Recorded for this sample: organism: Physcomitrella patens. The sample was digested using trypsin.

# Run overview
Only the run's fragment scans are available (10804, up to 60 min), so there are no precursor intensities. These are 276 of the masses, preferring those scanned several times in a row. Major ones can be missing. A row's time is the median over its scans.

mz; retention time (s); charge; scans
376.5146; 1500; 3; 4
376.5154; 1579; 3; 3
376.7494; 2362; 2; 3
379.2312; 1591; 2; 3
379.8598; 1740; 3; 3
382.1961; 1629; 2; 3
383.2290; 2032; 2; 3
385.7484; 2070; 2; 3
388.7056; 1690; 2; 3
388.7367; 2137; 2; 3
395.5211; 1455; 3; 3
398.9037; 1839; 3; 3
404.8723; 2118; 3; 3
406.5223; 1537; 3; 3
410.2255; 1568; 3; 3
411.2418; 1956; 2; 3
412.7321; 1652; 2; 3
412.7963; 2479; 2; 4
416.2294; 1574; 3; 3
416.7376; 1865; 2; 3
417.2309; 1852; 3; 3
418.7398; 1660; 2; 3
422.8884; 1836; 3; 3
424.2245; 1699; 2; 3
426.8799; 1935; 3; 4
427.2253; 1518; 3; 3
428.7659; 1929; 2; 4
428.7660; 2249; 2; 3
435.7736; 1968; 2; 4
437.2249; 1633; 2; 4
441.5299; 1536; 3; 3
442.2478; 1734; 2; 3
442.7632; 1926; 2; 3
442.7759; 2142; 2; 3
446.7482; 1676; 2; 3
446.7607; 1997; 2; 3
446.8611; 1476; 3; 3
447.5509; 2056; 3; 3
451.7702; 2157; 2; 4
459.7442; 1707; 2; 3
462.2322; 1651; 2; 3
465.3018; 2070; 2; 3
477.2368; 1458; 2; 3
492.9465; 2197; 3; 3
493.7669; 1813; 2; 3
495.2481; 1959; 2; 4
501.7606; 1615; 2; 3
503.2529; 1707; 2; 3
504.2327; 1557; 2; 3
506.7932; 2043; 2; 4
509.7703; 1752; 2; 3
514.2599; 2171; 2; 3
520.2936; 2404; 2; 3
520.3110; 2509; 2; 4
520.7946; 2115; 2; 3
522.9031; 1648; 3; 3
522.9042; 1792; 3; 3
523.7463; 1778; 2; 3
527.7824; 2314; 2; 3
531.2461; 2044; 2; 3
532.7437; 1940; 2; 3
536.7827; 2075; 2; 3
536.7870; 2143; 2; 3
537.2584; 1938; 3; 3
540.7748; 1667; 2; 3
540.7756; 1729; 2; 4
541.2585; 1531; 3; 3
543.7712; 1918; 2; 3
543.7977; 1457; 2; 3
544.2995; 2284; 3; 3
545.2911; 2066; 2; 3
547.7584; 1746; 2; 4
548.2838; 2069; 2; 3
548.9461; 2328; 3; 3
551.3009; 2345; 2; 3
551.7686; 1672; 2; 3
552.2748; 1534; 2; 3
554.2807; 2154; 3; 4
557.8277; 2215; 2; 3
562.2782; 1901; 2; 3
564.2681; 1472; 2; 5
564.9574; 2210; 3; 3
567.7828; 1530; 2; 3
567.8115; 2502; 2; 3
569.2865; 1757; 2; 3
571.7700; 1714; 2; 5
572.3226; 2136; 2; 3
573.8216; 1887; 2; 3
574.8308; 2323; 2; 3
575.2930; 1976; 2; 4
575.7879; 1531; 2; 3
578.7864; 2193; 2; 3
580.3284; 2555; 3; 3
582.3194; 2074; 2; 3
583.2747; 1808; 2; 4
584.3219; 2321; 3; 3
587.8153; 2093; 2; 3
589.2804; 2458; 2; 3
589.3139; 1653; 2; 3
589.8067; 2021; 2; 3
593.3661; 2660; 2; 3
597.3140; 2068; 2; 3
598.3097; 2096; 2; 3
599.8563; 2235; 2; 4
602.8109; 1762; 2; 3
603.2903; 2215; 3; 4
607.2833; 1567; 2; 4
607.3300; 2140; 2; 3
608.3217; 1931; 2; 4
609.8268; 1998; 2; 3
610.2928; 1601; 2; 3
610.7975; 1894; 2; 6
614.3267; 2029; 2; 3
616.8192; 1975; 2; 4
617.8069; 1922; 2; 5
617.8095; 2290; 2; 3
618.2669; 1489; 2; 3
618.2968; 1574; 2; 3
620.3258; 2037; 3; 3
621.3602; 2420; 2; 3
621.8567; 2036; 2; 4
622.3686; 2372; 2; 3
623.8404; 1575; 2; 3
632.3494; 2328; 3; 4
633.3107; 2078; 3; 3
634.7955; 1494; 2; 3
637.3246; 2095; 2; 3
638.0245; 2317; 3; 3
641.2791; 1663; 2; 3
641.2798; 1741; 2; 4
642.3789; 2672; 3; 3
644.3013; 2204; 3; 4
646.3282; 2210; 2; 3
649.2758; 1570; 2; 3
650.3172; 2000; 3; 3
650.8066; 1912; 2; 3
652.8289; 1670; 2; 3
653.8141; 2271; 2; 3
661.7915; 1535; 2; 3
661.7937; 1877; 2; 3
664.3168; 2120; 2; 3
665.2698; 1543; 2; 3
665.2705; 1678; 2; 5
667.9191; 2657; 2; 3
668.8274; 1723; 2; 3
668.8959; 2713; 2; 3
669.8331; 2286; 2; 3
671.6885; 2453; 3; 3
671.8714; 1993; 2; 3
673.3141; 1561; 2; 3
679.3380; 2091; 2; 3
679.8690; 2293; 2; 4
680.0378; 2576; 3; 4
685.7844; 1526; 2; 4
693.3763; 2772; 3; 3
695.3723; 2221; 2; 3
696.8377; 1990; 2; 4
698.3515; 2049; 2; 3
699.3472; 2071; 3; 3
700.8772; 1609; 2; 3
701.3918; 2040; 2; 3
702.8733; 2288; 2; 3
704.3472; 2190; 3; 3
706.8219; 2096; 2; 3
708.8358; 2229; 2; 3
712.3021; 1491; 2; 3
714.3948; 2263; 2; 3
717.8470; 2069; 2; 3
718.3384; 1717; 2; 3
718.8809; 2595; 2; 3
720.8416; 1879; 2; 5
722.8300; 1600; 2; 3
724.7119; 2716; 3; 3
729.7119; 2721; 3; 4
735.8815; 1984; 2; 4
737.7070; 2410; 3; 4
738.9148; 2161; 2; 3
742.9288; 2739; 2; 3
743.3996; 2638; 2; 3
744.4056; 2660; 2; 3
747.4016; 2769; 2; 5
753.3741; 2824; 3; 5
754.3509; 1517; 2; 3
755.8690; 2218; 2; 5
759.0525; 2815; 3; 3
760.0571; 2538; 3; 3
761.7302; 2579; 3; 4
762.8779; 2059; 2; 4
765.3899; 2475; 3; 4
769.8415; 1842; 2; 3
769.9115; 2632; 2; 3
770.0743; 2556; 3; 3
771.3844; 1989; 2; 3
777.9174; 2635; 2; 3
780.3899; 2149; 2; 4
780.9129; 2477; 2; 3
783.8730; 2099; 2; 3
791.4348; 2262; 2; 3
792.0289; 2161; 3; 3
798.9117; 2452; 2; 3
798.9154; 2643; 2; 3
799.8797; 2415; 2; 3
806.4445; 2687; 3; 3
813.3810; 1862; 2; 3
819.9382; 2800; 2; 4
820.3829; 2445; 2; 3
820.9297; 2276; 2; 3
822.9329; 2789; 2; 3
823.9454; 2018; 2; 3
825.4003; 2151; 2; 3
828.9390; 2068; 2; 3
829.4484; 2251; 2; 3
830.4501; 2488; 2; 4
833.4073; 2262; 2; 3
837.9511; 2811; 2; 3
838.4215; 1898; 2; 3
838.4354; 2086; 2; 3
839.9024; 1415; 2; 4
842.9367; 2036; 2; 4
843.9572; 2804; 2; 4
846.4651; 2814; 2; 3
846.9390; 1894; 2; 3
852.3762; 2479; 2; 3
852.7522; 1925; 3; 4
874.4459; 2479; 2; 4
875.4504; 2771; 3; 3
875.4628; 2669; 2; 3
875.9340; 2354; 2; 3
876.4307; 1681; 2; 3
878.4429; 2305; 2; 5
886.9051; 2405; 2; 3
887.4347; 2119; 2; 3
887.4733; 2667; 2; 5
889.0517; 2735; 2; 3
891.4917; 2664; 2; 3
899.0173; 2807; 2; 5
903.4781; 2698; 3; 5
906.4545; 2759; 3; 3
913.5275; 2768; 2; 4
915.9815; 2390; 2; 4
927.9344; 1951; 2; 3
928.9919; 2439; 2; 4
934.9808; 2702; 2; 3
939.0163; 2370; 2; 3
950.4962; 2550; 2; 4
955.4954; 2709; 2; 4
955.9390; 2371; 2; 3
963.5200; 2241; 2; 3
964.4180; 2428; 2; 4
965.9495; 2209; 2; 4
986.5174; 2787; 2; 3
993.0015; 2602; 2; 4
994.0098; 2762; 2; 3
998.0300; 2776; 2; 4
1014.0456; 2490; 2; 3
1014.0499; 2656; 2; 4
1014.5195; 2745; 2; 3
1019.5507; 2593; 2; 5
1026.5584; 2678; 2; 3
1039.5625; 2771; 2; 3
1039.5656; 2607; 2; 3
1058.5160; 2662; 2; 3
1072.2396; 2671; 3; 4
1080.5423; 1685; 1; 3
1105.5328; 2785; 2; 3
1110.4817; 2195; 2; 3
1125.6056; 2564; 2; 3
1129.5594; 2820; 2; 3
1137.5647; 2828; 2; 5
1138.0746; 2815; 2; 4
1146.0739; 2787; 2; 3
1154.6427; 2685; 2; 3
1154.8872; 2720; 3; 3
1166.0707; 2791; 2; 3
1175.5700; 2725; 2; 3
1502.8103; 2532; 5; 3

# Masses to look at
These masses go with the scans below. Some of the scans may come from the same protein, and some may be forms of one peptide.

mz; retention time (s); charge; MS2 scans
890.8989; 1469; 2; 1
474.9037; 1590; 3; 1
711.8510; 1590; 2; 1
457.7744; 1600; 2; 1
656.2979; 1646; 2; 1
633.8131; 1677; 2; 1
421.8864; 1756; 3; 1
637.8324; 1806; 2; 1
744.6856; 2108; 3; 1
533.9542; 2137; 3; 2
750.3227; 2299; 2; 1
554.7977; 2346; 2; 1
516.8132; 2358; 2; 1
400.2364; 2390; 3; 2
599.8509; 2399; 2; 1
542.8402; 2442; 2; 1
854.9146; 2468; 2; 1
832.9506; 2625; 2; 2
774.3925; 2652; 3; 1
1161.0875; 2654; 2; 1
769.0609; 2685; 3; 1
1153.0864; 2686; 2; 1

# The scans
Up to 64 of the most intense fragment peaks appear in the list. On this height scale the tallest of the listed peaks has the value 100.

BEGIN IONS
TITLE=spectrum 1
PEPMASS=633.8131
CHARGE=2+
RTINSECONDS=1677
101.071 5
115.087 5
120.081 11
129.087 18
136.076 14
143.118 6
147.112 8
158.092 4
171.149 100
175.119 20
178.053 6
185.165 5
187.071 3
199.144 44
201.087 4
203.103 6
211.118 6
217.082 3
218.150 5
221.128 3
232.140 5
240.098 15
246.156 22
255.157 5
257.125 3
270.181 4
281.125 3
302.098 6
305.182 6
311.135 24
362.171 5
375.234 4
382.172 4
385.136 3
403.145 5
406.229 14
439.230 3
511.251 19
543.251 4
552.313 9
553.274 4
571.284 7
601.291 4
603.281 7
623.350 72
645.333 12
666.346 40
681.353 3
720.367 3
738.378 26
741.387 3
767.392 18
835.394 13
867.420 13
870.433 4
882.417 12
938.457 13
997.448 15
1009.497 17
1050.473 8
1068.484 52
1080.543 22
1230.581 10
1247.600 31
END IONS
Ions assigned:
147.11,y1
218.15,y2
305.18,y3
406.23,y4
666.35,y6
767.39,y7
882.42,y8
997.45,y9
1068.48,y10
199.14,b2
270.18,b3
1050.47,y10-H2O
171.15,a2
187.07,int AD
217.08,int DT
302.10,int ADD
362.17,int TPY
403.15,int ADDT
136.08,immonium Y
Top candidate: VVADDTPYTSAK, 99%
Likely interfering peptide: QQAAEGELYTR, 2+, precursor 633.31. Ions: y1 175.12, b2 257.13, y3 439.23, y4 552.31, y5 681.35, y6 738.38, y7 867.42, y8 938.46, y9 1009.50

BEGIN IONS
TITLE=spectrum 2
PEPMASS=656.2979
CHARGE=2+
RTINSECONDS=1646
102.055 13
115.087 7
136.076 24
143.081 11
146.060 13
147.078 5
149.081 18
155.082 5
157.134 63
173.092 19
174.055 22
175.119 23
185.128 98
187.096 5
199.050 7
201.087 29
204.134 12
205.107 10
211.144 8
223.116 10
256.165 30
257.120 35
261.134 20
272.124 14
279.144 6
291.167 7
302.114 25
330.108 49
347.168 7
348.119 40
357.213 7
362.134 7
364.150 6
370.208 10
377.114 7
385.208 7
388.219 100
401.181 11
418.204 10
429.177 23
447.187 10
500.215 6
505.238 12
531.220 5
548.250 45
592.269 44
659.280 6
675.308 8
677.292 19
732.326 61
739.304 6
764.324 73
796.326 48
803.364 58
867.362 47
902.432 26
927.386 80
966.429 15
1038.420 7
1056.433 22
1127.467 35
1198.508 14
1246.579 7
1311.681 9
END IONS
Ions assigned:
204.13,y2
291.17,y3
388.22,y4
548.25,y5
677.29,y6
764.32,y7
927.39,y8
1056.43,y9
1127.47,y10
1198.51,y11
185.13,b2
256.17,b3
385.21,b4
370.21,y4-H2O
531.22,y5-NH3
659.28,y6-H2O
1038.42,y9-H2O
157.13,a2
357.21,a4
115.09,int AA-CO
143.08,int AA
173.09,int AE-CO
201.09,int AE
272.12,int AAE
364.15,int AEY
377.11,int SEC[Carbamidomethyl]
102.06,immonium E
136.08,immonium Y
Top candidate: LAAEYSEC[Carbamidomethyl]PSGK, 99%

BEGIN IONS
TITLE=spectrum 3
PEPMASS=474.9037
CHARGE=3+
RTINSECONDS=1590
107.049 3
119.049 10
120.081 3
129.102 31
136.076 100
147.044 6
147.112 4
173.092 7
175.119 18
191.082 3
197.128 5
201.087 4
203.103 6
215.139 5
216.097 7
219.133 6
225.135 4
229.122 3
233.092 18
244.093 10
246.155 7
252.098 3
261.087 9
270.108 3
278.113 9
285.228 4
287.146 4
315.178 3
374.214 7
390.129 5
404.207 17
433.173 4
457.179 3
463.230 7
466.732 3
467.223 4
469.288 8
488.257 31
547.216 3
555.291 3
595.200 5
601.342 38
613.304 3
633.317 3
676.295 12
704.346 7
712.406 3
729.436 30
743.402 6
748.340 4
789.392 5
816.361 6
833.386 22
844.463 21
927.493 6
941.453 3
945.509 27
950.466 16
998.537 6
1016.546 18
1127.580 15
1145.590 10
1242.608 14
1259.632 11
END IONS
Ions assigned:
175.12,y1
246.16,y2
374.21,y3
488.26,y4
601.34,y5
729.44,y6
844.46,y7
945.51,y8
1016.55,y9
1145.59,y10
1259.63,y11
278.11,b2
712.41,y6-NH3
927.49,y8-H2O
998.54,y9-H2O
1127.58,y10-H2O
1242.61,y11-NH3
261.09,b2-NH3
390.13,b3-NH3
173.09,int AT
201.09,int EA
216.10,int NE-CO
244.09,int NE
136.08,immonium Y
Top candidate: YNEATDKLNQAR, 99%

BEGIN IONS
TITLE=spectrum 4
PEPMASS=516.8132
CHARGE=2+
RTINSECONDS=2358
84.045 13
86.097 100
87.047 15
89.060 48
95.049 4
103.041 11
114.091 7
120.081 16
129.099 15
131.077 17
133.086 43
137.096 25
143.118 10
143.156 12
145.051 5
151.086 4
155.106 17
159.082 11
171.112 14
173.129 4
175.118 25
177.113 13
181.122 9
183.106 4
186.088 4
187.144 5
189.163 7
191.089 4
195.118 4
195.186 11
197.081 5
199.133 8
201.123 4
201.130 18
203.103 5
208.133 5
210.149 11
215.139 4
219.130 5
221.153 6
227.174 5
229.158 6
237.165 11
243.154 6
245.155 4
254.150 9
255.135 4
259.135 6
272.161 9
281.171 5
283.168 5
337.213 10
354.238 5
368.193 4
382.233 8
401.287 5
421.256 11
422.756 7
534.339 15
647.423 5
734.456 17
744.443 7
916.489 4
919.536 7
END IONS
Ions assigned:
175.12,y1
421.26,y3
534.34,y4
647.42,y5
734.46,y6
919.54,y8
171.11,b2
422.76,y7-H2O^2
368.19,b4-H2O
143.12,a2
84.05,immonium Q-NH3
86.10,immonium L/I
120.08,immonium F
Top candidate: LGQSIIFVR, 99%

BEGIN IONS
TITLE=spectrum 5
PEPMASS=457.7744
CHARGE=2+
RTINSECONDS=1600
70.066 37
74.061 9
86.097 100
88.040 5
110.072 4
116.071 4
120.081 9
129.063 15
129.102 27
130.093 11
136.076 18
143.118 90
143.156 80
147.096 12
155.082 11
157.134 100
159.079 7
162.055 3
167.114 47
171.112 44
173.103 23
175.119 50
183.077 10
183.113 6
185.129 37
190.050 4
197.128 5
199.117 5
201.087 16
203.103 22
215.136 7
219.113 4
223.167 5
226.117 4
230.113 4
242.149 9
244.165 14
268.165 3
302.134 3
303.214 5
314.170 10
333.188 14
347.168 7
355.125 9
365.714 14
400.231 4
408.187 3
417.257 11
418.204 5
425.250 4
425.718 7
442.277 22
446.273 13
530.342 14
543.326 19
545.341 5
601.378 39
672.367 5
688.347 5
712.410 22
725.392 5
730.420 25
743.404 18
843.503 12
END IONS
Ions assigned:
175.12,y1
303.21,y2
417.26,y3
530.34,y4
601.38,y5
730.42,y6
365.71,y6^2
843.50,y7
185.13,b2
314.17,b3
400.23,y3-NH3
712.41,y6-H2O
157.13,a2
86.10,immonium L/I
Top candidate: ALEALNKR, 99%
Likely interfering peptide: AVAETPAVR, 2+, precursor 457.26. Ions: b2 171.11, b3 242.15, y4 442.28, y5 543.33, y6 672.37, y7 743.40

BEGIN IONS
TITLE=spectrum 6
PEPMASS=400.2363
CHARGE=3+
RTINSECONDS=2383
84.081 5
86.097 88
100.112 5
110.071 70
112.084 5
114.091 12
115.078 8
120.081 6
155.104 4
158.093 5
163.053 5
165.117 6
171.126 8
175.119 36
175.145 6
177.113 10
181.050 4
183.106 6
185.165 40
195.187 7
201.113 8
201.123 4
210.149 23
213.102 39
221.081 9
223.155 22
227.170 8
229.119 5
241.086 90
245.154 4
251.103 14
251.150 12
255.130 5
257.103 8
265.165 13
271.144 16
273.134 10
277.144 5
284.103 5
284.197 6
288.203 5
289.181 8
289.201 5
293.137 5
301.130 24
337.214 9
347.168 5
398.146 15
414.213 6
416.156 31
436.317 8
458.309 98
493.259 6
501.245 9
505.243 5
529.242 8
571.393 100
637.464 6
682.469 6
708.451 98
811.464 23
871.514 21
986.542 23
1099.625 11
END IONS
Ions assigned:
175.12,y1
288.20,y2
458.31,y4
571.39,y5
708.45,y6
871.51,y7
986.54,y8
1099.63,y9
158.09,y1-NH3
185.17,a2
201.12,int ID-CO
223.16,int HI-CO
229.12,int ID
251.15,int HI
273.13,int YH-CO
284.20,int IGL
301.13,int YH
414.21,int YHI
416.16,int DYH
529.24,int IDYH
86.10,immonium L/I
110.07,immonium H
Top candidate: VIDYHIGLLR, 99%

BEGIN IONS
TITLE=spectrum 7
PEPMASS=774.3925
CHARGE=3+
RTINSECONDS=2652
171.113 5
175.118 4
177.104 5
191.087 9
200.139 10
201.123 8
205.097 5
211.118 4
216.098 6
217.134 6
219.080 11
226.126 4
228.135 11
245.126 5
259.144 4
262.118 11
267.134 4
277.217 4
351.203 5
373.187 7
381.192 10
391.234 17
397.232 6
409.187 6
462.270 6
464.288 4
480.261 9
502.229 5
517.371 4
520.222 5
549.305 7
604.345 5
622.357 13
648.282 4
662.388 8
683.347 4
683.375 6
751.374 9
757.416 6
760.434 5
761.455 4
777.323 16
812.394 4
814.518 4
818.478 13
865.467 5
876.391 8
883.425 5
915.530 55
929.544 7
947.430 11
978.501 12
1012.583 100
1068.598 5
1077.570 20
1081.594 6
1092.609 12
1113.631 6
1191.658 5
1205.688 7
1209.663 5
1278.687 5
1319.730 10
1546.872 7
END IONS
Ions assigned:
391.23,y3
462.27,y4
549.31,y5
662.39,y6
761.46,y7
818.48,y8
915.53,y9
1012.58,y10
1113.63,y11
219.08,b2
520.22,b5
648.28,b6
777.32,b7
876.39,b8
947.43,b9
1209.66,y12-H2O
812.39,b8-CH4SO
883.43,b9-CH4SO
191.09,a2
171.11,int VA
201.12,int LS
216.10,int NT
217.13,int PF-CO
245.13,int PF
262.12,int FN
351.20,int PPGV
373.19,int PFQ
464.29,int PPGVL
502.23,int PFQE
Top candidate: M[Oxidation]AGPFQEVAFNTPPGVLSAPFK, 99%

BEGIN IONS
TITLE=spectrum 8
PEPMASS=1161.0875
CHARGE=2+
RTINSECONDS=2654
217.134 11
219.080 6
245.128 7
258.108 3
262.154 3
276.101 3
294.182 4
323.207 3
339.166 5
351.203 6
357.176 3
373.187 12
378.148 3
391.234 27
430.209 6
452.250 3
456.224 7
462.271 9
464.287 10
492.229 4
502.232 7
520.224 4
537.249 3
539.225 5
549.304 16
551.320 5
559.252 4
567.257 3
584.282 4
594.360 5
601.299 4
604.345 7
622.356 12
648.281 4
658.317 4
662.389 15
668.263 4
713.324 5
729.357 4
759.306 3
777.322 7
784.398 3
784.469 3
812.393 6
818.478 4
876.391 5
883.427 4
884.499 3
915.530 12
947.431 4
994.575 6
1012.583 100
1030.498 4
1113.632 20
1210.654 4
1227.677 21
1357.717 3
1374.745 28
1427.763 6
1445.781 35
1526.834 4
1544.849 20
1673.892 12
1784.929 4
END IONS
Same neutral mass as scan 7, in a different charge state and at about the same time. Recurring here: that scan's y3, y4, y5, y6, y8, y9, y10 and y11.
Ions assigned:
294.18,y2
391.23,y3
462.27,y4
549.30,y5
662.39,y6
818.48,y8
915.53,y9
1012.58,y10
1113.63,y11
1227.68,y12
1374.75,y13
1445.78,y14
1544.85,y15
1673.89,y16
219.08,b2
276.10,b3
520.22,b5
648.28,b6
777.32,b7
876.39,b8
947.43,b9
994.58,y10-H2O
1210.65,y12-NH3
1357.72,y13-NH3
1427.76,y14-H2O
1526.83,y15-H2O
1784.93,y17-NH3
456.22,b5-CH4SO
584.28,b6-CH4SO
713.32,b7-CH4SO
759.31,b7-H2O
812.39,b8-CH4SO
883.43,b9-CH4SO
1030.50,b10-CH4SO
492.23,a5
217.13,int PF-CO
245.13,int PF
258.11,int QE
339.17,int QEV-H2O
351.20,int PPGV
357.18,int QEV
373.19,int PFQ
430.21,int GPFQ
464.29,int PPGVL
502.23,int PFQE
551.32,int PPGVLS
601.30,int PFQEV
Top candidate: M[Oxidation]AGPFQEVAFNTPPGVLSAPFK, 99%

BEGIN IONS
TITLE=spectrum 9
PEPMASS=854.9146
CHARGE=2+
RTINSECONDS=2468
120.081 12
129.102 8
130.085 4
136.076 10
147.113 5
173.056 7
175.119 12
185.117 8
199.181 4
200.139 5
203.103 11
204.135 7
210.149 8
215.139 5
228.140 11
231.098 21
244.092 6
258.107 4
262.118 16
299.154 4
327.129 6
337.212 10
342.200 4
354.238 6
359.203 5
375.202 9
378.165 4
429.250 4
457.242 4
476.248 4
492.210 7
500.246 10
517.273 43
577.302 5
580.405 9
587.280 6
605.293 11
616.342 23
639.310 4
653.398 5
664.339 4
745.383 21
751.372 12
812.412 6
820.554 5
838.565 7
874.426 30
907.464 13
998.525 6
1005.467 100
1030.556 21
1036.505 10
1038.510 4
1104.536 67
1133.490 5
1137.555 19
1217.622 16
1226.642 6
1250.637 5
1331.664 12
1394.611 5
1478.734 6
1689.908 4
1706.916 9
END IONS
Ions assigned:
175.12,y1
517.27,y5
616.34,y6
745.38,y7
874.43,y8
1005.47,y9
1104.54,y10
1217.62,y11
1331.66,y12
1478.73,y13
231.10,b2
378.17,b3
492.21,b4
605.29,b5
500.25,y5-NH3
587.28,b5-H2O
203.10,a2
577.30,a5
262.12,int FN
375.20,int FNL
120.08,immonium F
Top candidate: TEFNLVMEEVPSSAR, 99%

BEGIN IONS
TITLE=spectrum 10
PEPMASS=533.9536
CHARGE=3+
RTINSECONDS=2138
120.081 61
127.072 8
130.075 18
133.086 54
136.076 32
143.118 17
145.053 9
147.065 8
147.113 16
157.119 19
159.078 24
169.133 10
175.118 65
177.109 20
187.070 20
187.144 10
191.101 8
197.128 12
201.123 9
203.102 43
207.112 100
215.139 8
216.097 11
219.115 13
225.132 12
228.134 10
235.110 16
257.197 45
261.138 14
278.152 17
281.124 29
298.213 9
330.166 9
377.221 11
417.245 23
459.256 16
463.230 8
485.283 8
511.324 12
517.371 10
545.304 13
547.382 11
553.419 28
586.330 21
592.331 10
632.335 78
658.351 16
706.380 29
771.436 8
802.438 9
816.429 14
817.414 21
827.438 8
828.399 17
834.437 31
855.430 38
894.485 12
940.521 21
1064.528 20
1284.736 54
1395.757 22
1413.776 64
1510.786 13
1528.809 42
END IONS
Ions assigned:
175.12,y1
417.25,y3
545.30,y4
632.34,y5
802.44,y7
586.33,y10^2
1284.74,y11
1413.78,y12
1528.81,y13
187.07,b2
855.43,b8
1395.76,y12-H2O
1510.79,y13-H2O
159.08,a2
827.44,a8
Top candidate: ADEIRVNGLSQIER, 99%
Likely interfering peptide: ALLLAGAPGTGK, 2+, precursor 534.82. Ions: y1 147.11, b3 298.21, y5 459.26, y8 658.35, y9 771.44

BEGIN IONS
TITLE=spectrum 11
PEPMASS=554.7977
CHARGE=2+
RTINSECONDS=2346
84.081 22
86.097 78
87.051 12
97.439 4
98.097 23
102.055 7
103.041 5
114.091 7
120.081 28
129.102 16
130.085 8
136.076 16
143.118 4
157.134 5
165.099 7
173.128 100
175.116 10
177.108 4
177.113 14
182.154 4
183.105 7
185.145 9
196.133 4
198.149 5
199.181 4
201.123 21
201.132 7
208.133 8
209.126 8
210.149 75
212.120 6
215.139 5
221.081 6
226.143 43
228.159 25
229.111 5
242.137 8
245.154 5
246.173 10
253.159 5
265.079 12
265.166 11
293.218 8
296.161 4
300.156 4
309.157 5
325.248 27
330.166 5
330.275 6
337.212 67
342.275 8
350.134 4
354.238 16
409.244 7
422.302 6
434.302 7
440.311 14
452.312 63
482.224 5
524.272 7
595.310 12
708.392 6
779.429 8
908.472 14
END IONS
Ions assigned:
409.24,y3
524.27,y4
595.31,y5
708.39,y6
779.43,y7
908.47,y8
201.12,b2
330.17,b3
129.10,y1-H2O
130.09,y1-NH3
173.13,a2
300.16,int LAD
350.13,int ADY
84.08,immonium K-NH3
86.10,immonium L/I
102.06,immonium E
136.08,immonium Y
Top candidate: SIEALADYVK, 99%

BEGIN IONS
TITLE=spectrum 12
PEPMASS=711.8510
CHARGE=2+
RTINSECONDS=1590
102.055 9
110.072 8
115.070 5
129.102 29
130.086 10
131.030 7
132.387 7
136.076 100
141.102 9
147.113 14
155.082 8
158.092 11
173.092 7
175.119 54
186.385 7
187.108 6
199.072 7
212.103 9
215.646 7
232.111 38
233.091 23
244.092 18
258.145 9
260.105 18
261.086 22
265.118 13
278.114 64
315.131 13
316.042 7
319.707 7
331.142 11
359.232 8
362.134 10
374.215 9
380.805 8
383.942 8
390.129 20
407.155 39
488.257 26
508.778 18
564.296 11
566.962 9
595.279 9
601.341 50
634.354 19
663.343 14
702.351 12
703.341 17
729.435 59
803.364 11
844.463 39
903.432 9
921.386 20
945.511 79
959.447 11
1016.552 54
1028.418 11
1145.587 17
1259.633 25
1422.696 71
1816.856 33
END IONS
Same neutral mass as scan 3, in a different charge state and at about the same time. The peaks in common include scan 3's y4, y5, y6, y7, y8, y9, y10 and y11.
Ions assigned:
175.12,y1
374.22,y3
488.26,y4
601.34,y5
729.44,y6
844.46,y7
945.51,y8
1016.55,y9
508.78,y9^2
1145.59,y10
1259.63,y11
278.11,b2
407.16,b3
158.09,y1-NH3
564.30,y10-H2O^2
260.11,b2-H2O
261.09,b2-NH3
390.13,b3-NH3
703.34,prec-NH3^2
1422.70,prec
155.08,int AT-H2O
173.09,int AT
244.09,int NE
315.13,int NEA
102.06,immonium E
136.08,immonium Y
Top candidate: YNEATDKLNQAR, 99%

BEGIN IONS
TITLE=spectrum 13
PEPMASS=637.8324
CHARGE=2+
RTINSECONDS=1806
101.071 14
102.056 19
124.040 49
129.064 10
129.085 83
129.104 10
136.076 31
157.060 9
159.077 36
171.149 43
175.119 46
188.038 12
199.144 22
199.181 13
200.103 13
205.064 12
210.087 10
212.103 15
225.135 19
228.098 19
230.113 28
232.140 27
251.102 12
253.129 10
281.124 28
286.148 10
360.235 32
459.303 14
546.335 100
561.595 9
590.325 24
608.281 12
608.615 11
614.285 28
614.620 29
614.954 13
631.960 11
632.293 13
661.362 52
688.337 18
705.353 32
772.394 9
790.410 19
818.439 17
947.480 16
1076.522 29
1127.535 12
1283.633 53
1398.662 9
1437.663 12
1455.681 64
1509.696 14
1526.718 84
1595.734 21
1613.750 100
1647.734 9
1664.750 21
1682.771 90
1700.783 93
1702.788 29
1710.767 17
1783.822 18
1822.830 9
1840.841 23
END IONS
Ions assigned:
175.12,y1
590.33,y5
705.35,y6
818.44,y7
947.48,y8
1076.52,y9
199.14,b2
286.15,y2-NH3
171.15,a2
101.07,immonium Q
102.06,immonium E
Top candidate: VVEEIDTSVQR, 90%

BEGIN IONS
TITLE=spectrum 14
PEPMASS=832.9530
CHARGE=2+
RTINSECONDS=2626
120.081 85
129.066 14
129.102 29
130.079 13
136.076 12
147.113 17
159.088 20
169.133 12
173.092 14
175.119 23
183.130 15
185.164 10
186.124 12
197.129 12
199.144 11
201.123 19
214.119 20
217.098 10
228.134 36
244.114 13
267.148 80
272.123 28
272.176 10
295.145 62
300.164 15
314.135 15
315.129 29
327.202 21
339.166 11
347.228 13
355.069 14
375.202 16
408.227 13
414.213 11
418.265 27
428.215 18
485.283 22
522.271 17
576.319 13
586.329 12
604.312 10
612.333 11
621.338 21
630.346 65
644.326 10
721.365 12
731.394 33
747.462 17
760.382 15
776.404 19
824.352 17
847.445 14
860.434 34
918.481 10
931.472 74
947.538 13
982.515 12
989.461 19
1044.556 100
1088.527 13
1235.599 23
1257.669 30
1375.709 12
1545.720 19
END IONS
Ions assigned:
147.11,y1
418.27,y4
630.35,y6
731.39,y7
860.43,y8
931.47,y9
1044.56,y10
1257.67,y12
295.15,b2
408.23,b3
522.27,b4
621.34,b5
129.10,y1-H2O
201.12,y2-NH3
612.33,y6-H2O
604.31,b5-NH3
267.15,a2
186.12,int NV-CO
214.12,int NV
228.13,int IN
314.14,int TPD
327.20,int INV
375.20,int FIN
120.08,immonium F
Top candidate: FFINVLAETPDTVAK, 90%

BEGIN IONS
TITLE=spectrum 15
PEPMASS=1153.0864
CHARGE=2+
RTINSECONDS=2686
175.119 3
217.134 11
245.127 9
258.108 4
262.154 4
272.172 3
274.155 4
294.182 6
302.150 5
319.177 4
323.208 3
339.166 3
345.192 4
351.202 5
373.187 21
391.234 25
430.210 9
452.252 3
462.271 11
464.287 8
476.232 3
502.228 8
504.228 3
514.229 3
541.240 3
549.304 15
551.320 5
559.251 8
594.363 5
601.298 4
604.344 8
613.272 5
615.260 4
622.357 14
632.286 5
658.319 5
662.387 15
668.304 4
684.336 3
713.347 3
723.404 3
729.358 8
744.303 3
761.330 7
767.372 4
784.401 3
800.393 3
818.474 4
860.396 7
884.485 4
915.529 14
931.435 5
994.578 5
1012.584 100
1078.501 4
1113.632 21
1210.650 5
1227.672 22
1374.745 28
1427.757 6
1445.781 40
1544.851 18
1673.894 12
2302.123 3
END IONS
Compared with scan 7, this peptide measures about 16.00 Da lighter. Recurring here: that scan's y3, y4, y5, y6, y8, y9, y10 and y11. Shifted by that mass: scan 7's b5 to 504.23, b6 to 632.29, b7 to 761.33, b8 to 860.40, b9 to 931.44.
Ions assigned:
294.18,y2
391.23,y3
462.27,y4
549.30,y5
662.39,y6
818.47,y8
915.53,y9
1012.58,y10
1113.63,y11
1227.67,y12
1374.75,y13
1445.78,y14
1544.85,y15
1673.89,y16
504.23,b5
632.29,b6
761.33,b7
860.40,b8
931.44,b9
1078.50,b10
994.58,y10-H2O
1210.65,y12-NH3
1427.76,y14-H2O
615.26,b6-NH3
744.30,b7-NH3
476.23,a5
217.13,int PF-CO
245.13,int PF
258.11,int QE
302.15,int GPF
351.20,int PPGV
373.19,int PFQ
430.21,int GPFQ
464.29,int PPGVL
502.23,int PFQE
551.32,int PPGVLS
601.30,int PFQEV
Top candidate: MAGPFQEVAFNTPPGVLSAPFK, 99%

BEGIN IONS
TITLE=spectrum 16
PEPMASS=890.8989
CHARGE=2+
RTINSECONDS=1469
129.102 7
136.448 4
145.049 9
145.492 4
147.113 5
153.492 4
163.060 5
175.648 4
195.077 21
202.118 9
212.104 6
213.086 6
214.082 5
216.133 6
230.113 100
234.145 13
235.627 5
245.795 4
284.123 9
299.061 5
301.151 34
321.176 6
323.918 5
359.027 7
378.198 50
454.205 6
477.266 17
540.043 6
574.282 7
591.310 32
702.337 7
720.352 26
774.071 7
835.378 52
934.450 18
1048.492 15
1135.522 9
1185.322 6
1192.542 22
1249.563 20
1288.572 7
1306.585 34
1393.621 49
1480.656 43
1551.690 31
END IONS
Ions assigned:
147.11,y1
234.15,y2
321.18,y3
378.20,y4
477.27,y5
591.31,y6
720.35,y7
835.38,y8
934.45,y9
1048.49,y10
1135.52,y11
1192.54,y12
1249.56,y13
1306.59,y14
1393.62,y15
1480.66,y16
1551.69,y17
230.11,b2
301.15,b3
129.10,y1-H2O
216.13,y2-H2O
574.28,y6-NH3
702.34,y7-H2O
1288.57,y14-H2O
212.10,b2-H2O
213.09,b2-NH3
284.12,b3-NH3
202.12,a2
Top candidate: TQASSGGGSNVDENVGSSK, 99%

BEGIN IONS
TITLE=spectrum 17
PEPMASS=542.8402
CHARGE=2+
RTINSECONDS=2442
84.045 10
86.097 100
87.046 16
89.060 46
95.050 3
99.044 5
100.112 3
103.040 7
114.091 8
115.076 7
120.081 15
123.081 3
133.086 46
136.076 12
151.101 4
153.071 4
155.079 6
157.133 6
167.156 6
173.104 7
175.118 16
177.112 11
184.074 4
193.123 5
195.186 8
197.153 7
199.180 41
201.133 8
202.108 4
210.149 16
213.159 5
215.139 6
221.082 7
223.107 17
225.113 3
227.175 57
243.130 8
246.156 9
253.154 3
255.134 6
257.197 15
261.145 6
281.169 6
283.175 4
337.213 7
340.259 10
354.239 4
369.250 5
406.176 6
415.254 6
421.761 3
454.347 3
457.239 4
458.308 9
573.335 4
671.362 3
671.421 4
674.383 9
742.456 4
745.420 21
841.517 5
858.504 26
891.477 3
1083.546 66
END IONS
Ions assigned:
175.12,y1
246.16,y2
458.31,y4
573.34,y5
674.38,y6
745.42,y7
858.50,y8
227.18,b2
340.26,b3
199.18,a2
86.10,immonium L/I
Top candidate: ILIATDVLAR, 99%

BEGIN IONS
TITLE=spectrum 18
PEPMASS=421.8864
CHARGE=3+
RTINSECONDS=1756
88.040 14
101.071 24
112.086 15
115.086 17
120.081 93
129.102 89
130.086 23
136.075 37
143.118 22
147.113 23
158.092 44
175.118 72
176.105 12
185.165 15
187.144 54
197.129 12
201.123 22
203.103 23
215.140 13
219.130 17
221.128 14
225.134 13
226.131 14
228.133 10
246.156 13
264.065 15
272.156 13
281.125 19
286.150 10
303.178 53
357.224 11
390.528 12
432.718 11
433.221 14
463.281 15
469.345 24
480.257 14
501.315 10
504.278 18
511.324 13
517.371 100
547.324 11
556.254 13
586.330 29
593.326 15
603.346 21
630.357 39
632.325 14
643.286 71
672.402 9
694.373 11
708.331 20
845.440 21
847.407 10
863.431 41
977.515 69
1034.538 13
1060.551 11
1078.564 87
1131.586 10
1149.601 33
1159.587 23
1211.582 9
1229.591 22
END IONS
Ions assigned:
175.12,y1
303.18,y2
708.33,y5
432.72,y6^2
977.52,y7
1078.56,y8
1149.60,y9
286.15,y2-NH3
847.41,y6-NH3
480.26,y7-H2O^2
1060.55,y8-H2O
1131.59,y9-H2O
158.09,a2
632.33,prec^2
433.22,int RFE
101.07,immonium Q
112.09,immonium R-NH3
120.08,immonium F
Top candidate: NATIRFEEQR, 99%

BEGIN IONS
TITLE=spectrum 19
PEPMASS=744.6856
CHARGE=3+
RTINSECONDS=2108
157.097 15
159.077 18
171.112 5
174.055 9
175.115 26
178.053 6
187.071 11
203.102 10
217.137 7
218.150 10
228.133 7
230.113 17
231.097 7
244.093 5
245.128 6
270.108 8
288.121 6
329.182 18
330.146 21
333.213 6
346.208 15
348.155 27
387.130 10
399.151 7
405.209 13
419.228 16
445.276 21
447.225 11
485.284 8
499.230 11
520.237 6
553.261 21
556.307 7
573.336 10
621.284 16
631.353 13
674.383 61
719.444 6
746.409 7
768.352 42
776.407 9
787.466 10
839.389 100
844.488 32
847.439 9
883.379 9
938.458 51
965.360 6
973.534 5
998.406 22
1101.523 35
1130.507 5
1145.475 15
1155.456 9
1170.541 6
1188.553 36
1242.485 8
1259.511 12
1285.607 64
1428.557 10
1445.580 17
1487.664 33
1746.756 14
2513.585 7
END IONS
Ions assigned:
218.15,y2
346.21,y3
445.28,y4
573.34,y5
674.38,y6
787.47,y7
844.49,y8
973.53,y9
187.07,b2
288.12,b3
883.38,b8
998.41,b9
1145.48,b10
1259.51,b11
1445.58,b13
329.18,y3-NH3
556.31,y5-NH3
270.11,b3-H2O
399.15,b4-H2O
1242.49,b11-NH3
1428.56,b13-NH3
159.08,a2
Top candidate: DATEVTHEDFNEGITQVQAK, 99%

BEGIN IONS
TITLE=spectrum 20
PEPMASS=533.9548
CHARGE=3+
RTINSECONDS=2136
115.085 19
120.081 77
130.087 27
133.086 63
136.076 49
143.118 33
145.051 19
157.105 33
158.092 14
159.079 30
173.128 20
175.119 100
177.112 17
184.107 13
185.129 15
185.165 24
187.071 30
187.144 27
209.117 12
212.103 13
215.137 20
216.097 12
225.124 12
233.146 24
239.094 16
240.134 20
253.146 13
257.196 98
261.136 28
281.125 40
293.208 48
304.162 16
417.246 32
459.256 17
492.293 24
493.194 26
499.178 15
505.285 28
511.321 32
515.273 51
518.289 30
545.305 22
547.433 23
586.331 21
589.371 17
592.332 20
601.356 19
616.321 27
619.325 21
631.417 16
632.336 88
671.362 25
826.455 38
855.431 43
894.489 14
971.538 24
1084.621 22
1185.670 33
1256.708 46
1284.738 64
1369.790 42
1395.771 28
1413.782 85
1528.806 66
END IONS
The same precursor as scan 10 and at about the same time. Shared peaks include scan 10's y1, y3, y4, y5, y10^2, y11, y12 and y13.
Ions assigned:
175.12,y1
304.16,y2
417.25,y3
545.31,y4
632.34,y5
586.33,y10^2
1284.74,y11
1413.78,y12
1528.81,y13
187.07,b2
855.43,b8
158.09,y1-NH3
1395.77,y12-H2O
159.08,a2
Top candidate: ADEIRVNGLSQIER, 99%

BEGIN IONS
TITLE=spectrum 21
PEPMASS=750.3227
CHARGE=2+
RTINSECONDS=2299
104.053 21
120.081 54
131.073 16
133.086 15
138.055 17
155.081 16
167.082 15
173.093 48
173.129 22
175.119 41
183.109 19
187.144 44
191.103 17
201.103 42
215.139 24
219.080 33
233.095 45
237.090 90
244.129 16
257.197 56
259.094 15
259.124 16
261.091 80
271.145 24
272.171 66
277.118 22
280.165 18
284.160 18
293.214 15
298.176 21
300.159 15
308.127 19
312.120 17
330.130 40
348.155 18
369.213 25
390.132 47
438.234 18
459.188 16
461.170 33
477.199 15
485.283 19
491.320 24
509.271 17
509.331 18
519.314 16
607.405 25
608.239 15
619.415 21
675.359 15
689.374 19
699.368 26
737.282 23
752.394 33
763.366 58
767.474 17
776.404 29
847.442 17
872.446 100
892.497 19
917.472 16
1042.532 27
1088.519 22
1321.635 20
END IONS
Ions assigned: nothing assigned
Top candidate: no confident match

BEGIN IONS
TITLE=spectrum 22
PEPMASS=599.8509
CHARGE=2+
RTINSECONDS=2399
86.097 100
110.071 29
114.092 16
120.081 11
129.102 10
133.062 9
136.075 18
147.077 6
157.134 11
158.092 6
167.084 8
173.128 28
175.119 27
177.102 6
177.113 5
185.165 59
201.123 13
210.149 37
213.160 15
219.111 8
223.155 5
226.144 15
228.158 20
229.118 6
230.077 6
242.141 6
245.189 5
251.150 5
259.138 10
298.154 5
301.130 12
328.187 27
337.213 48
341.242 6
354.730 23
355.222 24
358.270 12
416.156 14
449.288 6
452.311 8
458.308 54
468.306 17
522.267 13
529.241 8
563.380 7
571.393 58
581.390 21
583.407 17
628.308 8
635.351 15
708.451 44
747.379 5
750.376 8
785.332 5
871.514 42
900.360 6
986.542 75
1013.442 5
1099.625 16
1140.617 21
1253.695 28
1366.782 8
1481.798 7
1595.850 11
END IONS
Same neutral mass as scan 6, in a different charge state and at about the same time. Recurring here: scan 6's y1, y4, y5, y6, y7, y8 and y9.
Ions assigned:
175.12,y1
458.31,y4
571.39,y5
708.45,y6
354.73,y6^2
871.51,y7
986.54,y8
1099.63,y9
213.16,b2
328.19,b3
628.31,b5
158.09,y1-NH3
185.17,a2
223.16,int HI-CO
229.12,int ID
251.15,int HI
301.13,int YH
416.16,int DYH
529.24,int IDYH
86.10,immonium L/I
110.07,immonium H
136.08,immonium Y
Top candidate: VIDYHIGLLR, 99%
Likely interfering peptide: SLNDIISSGLSSPRPPR, 3+, precursor 599.33. Ions: b2 201.12, y11 1140.62, y12 1253.70, y13 1366.78, y14 1481.80, y15 1595.85

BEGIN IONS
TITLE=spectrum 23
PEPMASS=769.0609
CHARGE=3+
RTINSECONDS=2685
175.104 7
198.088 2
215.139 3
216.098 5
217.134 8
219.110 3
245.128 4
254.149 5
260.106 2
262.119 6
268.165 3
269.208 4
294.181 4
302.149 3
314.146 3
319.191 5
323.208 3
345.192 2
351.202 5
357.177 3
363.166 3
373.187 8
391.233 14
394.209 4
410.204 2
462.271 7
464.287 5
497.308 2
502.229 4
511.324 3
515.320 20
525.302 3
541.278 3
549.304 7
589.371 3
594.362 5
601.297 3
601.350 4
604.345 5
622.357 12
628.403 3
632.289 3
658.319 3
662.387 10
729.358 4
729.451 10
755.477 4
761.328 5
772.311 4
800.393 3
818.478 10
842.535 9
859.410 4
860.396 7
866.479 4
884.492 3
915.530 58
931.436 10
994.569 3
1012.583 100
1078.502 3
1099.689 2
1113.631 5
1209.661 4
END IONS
Same neutral mass as scan 15, at another charge and at about the same time. Recurring here: that scan's y3, y4, y5, y6, y8, y9, y10 and y11.
Ions assigned:
294.18,y2
391.23,y3
462.27,y4
549.30,y5
662.39,y6
818.48,y8
915.53,y9
1012.58,y10
1113.63,y11
260.11,b3
632.29,b6
761.33,b7
860.40,b8
931.44,b9
1078.50,b10
994.57,y10-H2O
1209.66,y12-H2O
198.09,int NT-H2O
216.10,int NT
217.13,int PF-CO
245.13,int PF
254.15,int PGV
262.12,int FN
302.15,int GPF
351.20,int PPGV
357.18,int QEV
363.17,int FNT
373.19,int PFQ
410.20,int NTPP
464.29,int PPGVL
502.23,int PFQE
525.30,int PGVLSA
601.30,int PFQEV
Top candidate: MAGPFQEVAFNTPPGVLSAPFK, 99%

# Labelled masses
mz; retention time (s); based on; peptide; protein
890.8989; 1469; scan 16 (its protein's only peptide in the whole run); TQASSGGGSNVDENVGSSK; DUF1682 family protein (A0A2K1KIS4) (rests on one peptide)
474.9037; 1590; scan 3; YNEATDKLNQAR; atpF
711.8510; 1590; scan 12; YNEATDKLNQAR; atpF
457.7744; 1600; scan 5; ALEALNKR; atpF
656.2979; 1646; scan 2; LAAEYSEC[Carbamidomethyl]PSGK; Peptidyl-prolyl cis-trans isomerase (A9TF41)
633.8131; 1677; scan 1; VVADDTPYTSAK; RNA helicase (A0A2K1KBR9)
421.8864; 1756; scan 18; NATIRFEEQR; atpF
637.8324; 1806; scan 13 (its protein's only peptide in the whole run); VVEEIDTSVQR; P-type Cu(+) transporter (A0A2K1L6M2) (rests on one peptide)
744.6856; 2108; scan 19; DATEVTHEDFNEGITQVQAK; AAA+ ATPase domain-containing protein (A0A2K1KKM5)
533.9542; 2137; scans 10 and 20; ADEIRVNGLSQIER; atpF
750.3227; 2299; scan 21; not assigned; -
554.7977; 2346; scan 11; SIEALADYVK; chlorophyll(ide) b reductase (A0A2K1ISA5)
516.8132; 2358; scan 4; LGQSIIFVR; RNA helicase (A0A2K1KBR9)
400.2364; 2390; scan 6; VIDYHIGLLR; atpF
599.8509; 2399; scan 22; VIDYHIGLLR; atpF
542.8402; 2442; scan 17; ILIATDVLAR; RNA helicase (A0A2K1KBR9)
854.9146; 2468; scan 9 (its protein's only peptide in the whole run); TEFNLVMEEVPSSAR; 50S ribosomal protein L12, chloroplastic (A0A2K1KI55) (rests on one peptide)
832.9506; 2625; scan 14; FFINVLAETPDTVAK; chlorophyll(ide) b reductase (A0A2K1ISA5)
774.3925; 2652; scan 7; M[Oxidation]AGPFQEVAFNTPPGVLSAPFK; Peptidyl-prolyl cis-trans isomerase (A9TF41)
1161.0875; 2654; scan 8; M[Oxidation]AGPFQEVAFNTPPGVLSAPFK; Peptidyl-prolyl cis-trans isomerase (A9TF41)
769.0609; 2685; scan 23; MAGPFQEVAFNTPPGVLSAPFK; Peptidyl-prolyl cis-trans isomerase (A9TF41)
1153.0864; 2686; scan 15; MAGPFQEVAFNTPPGVLSAPFK; Peptidyl-prolyl cis-trans isomerase (A9TF41)

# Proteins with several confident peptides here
- Scans 1, 4 and 17: 3 peptides of RNA helicase (LOC112285012, A0A2K1KBR9, Physcomitrium patens). These scans cover residues 74-85, 336-344 and 389-398 of its 493 residues.
- Scans 2, 7, 8, 15 and 23: 2 peptides of Peptidyl-prolyl cis-trans isomerase (LOC112277653, A9TF41, Physcomitrium patens). These scans cover residues 84-95 and 108-129 of its 144 residues.
- Scans 3, 5, 6, 10, 12, 18, 20 and 22: 5 peptides of ATP synthase subunit b, chloroplastic (atpF, Q6YXK2, Physcomitrium patens). These scans cover residues 71-82, 92-105, 126-135, 152-159 and 168-177 of its 184 residues.
- Scans 11 and 14: 2 peptides of chlorophyll(ide) b reductase (LOC112274506, A0A2K1ISA5, Physcomitrium patens). These scans cover residues 159-168 and 301-315 of its 364 residues.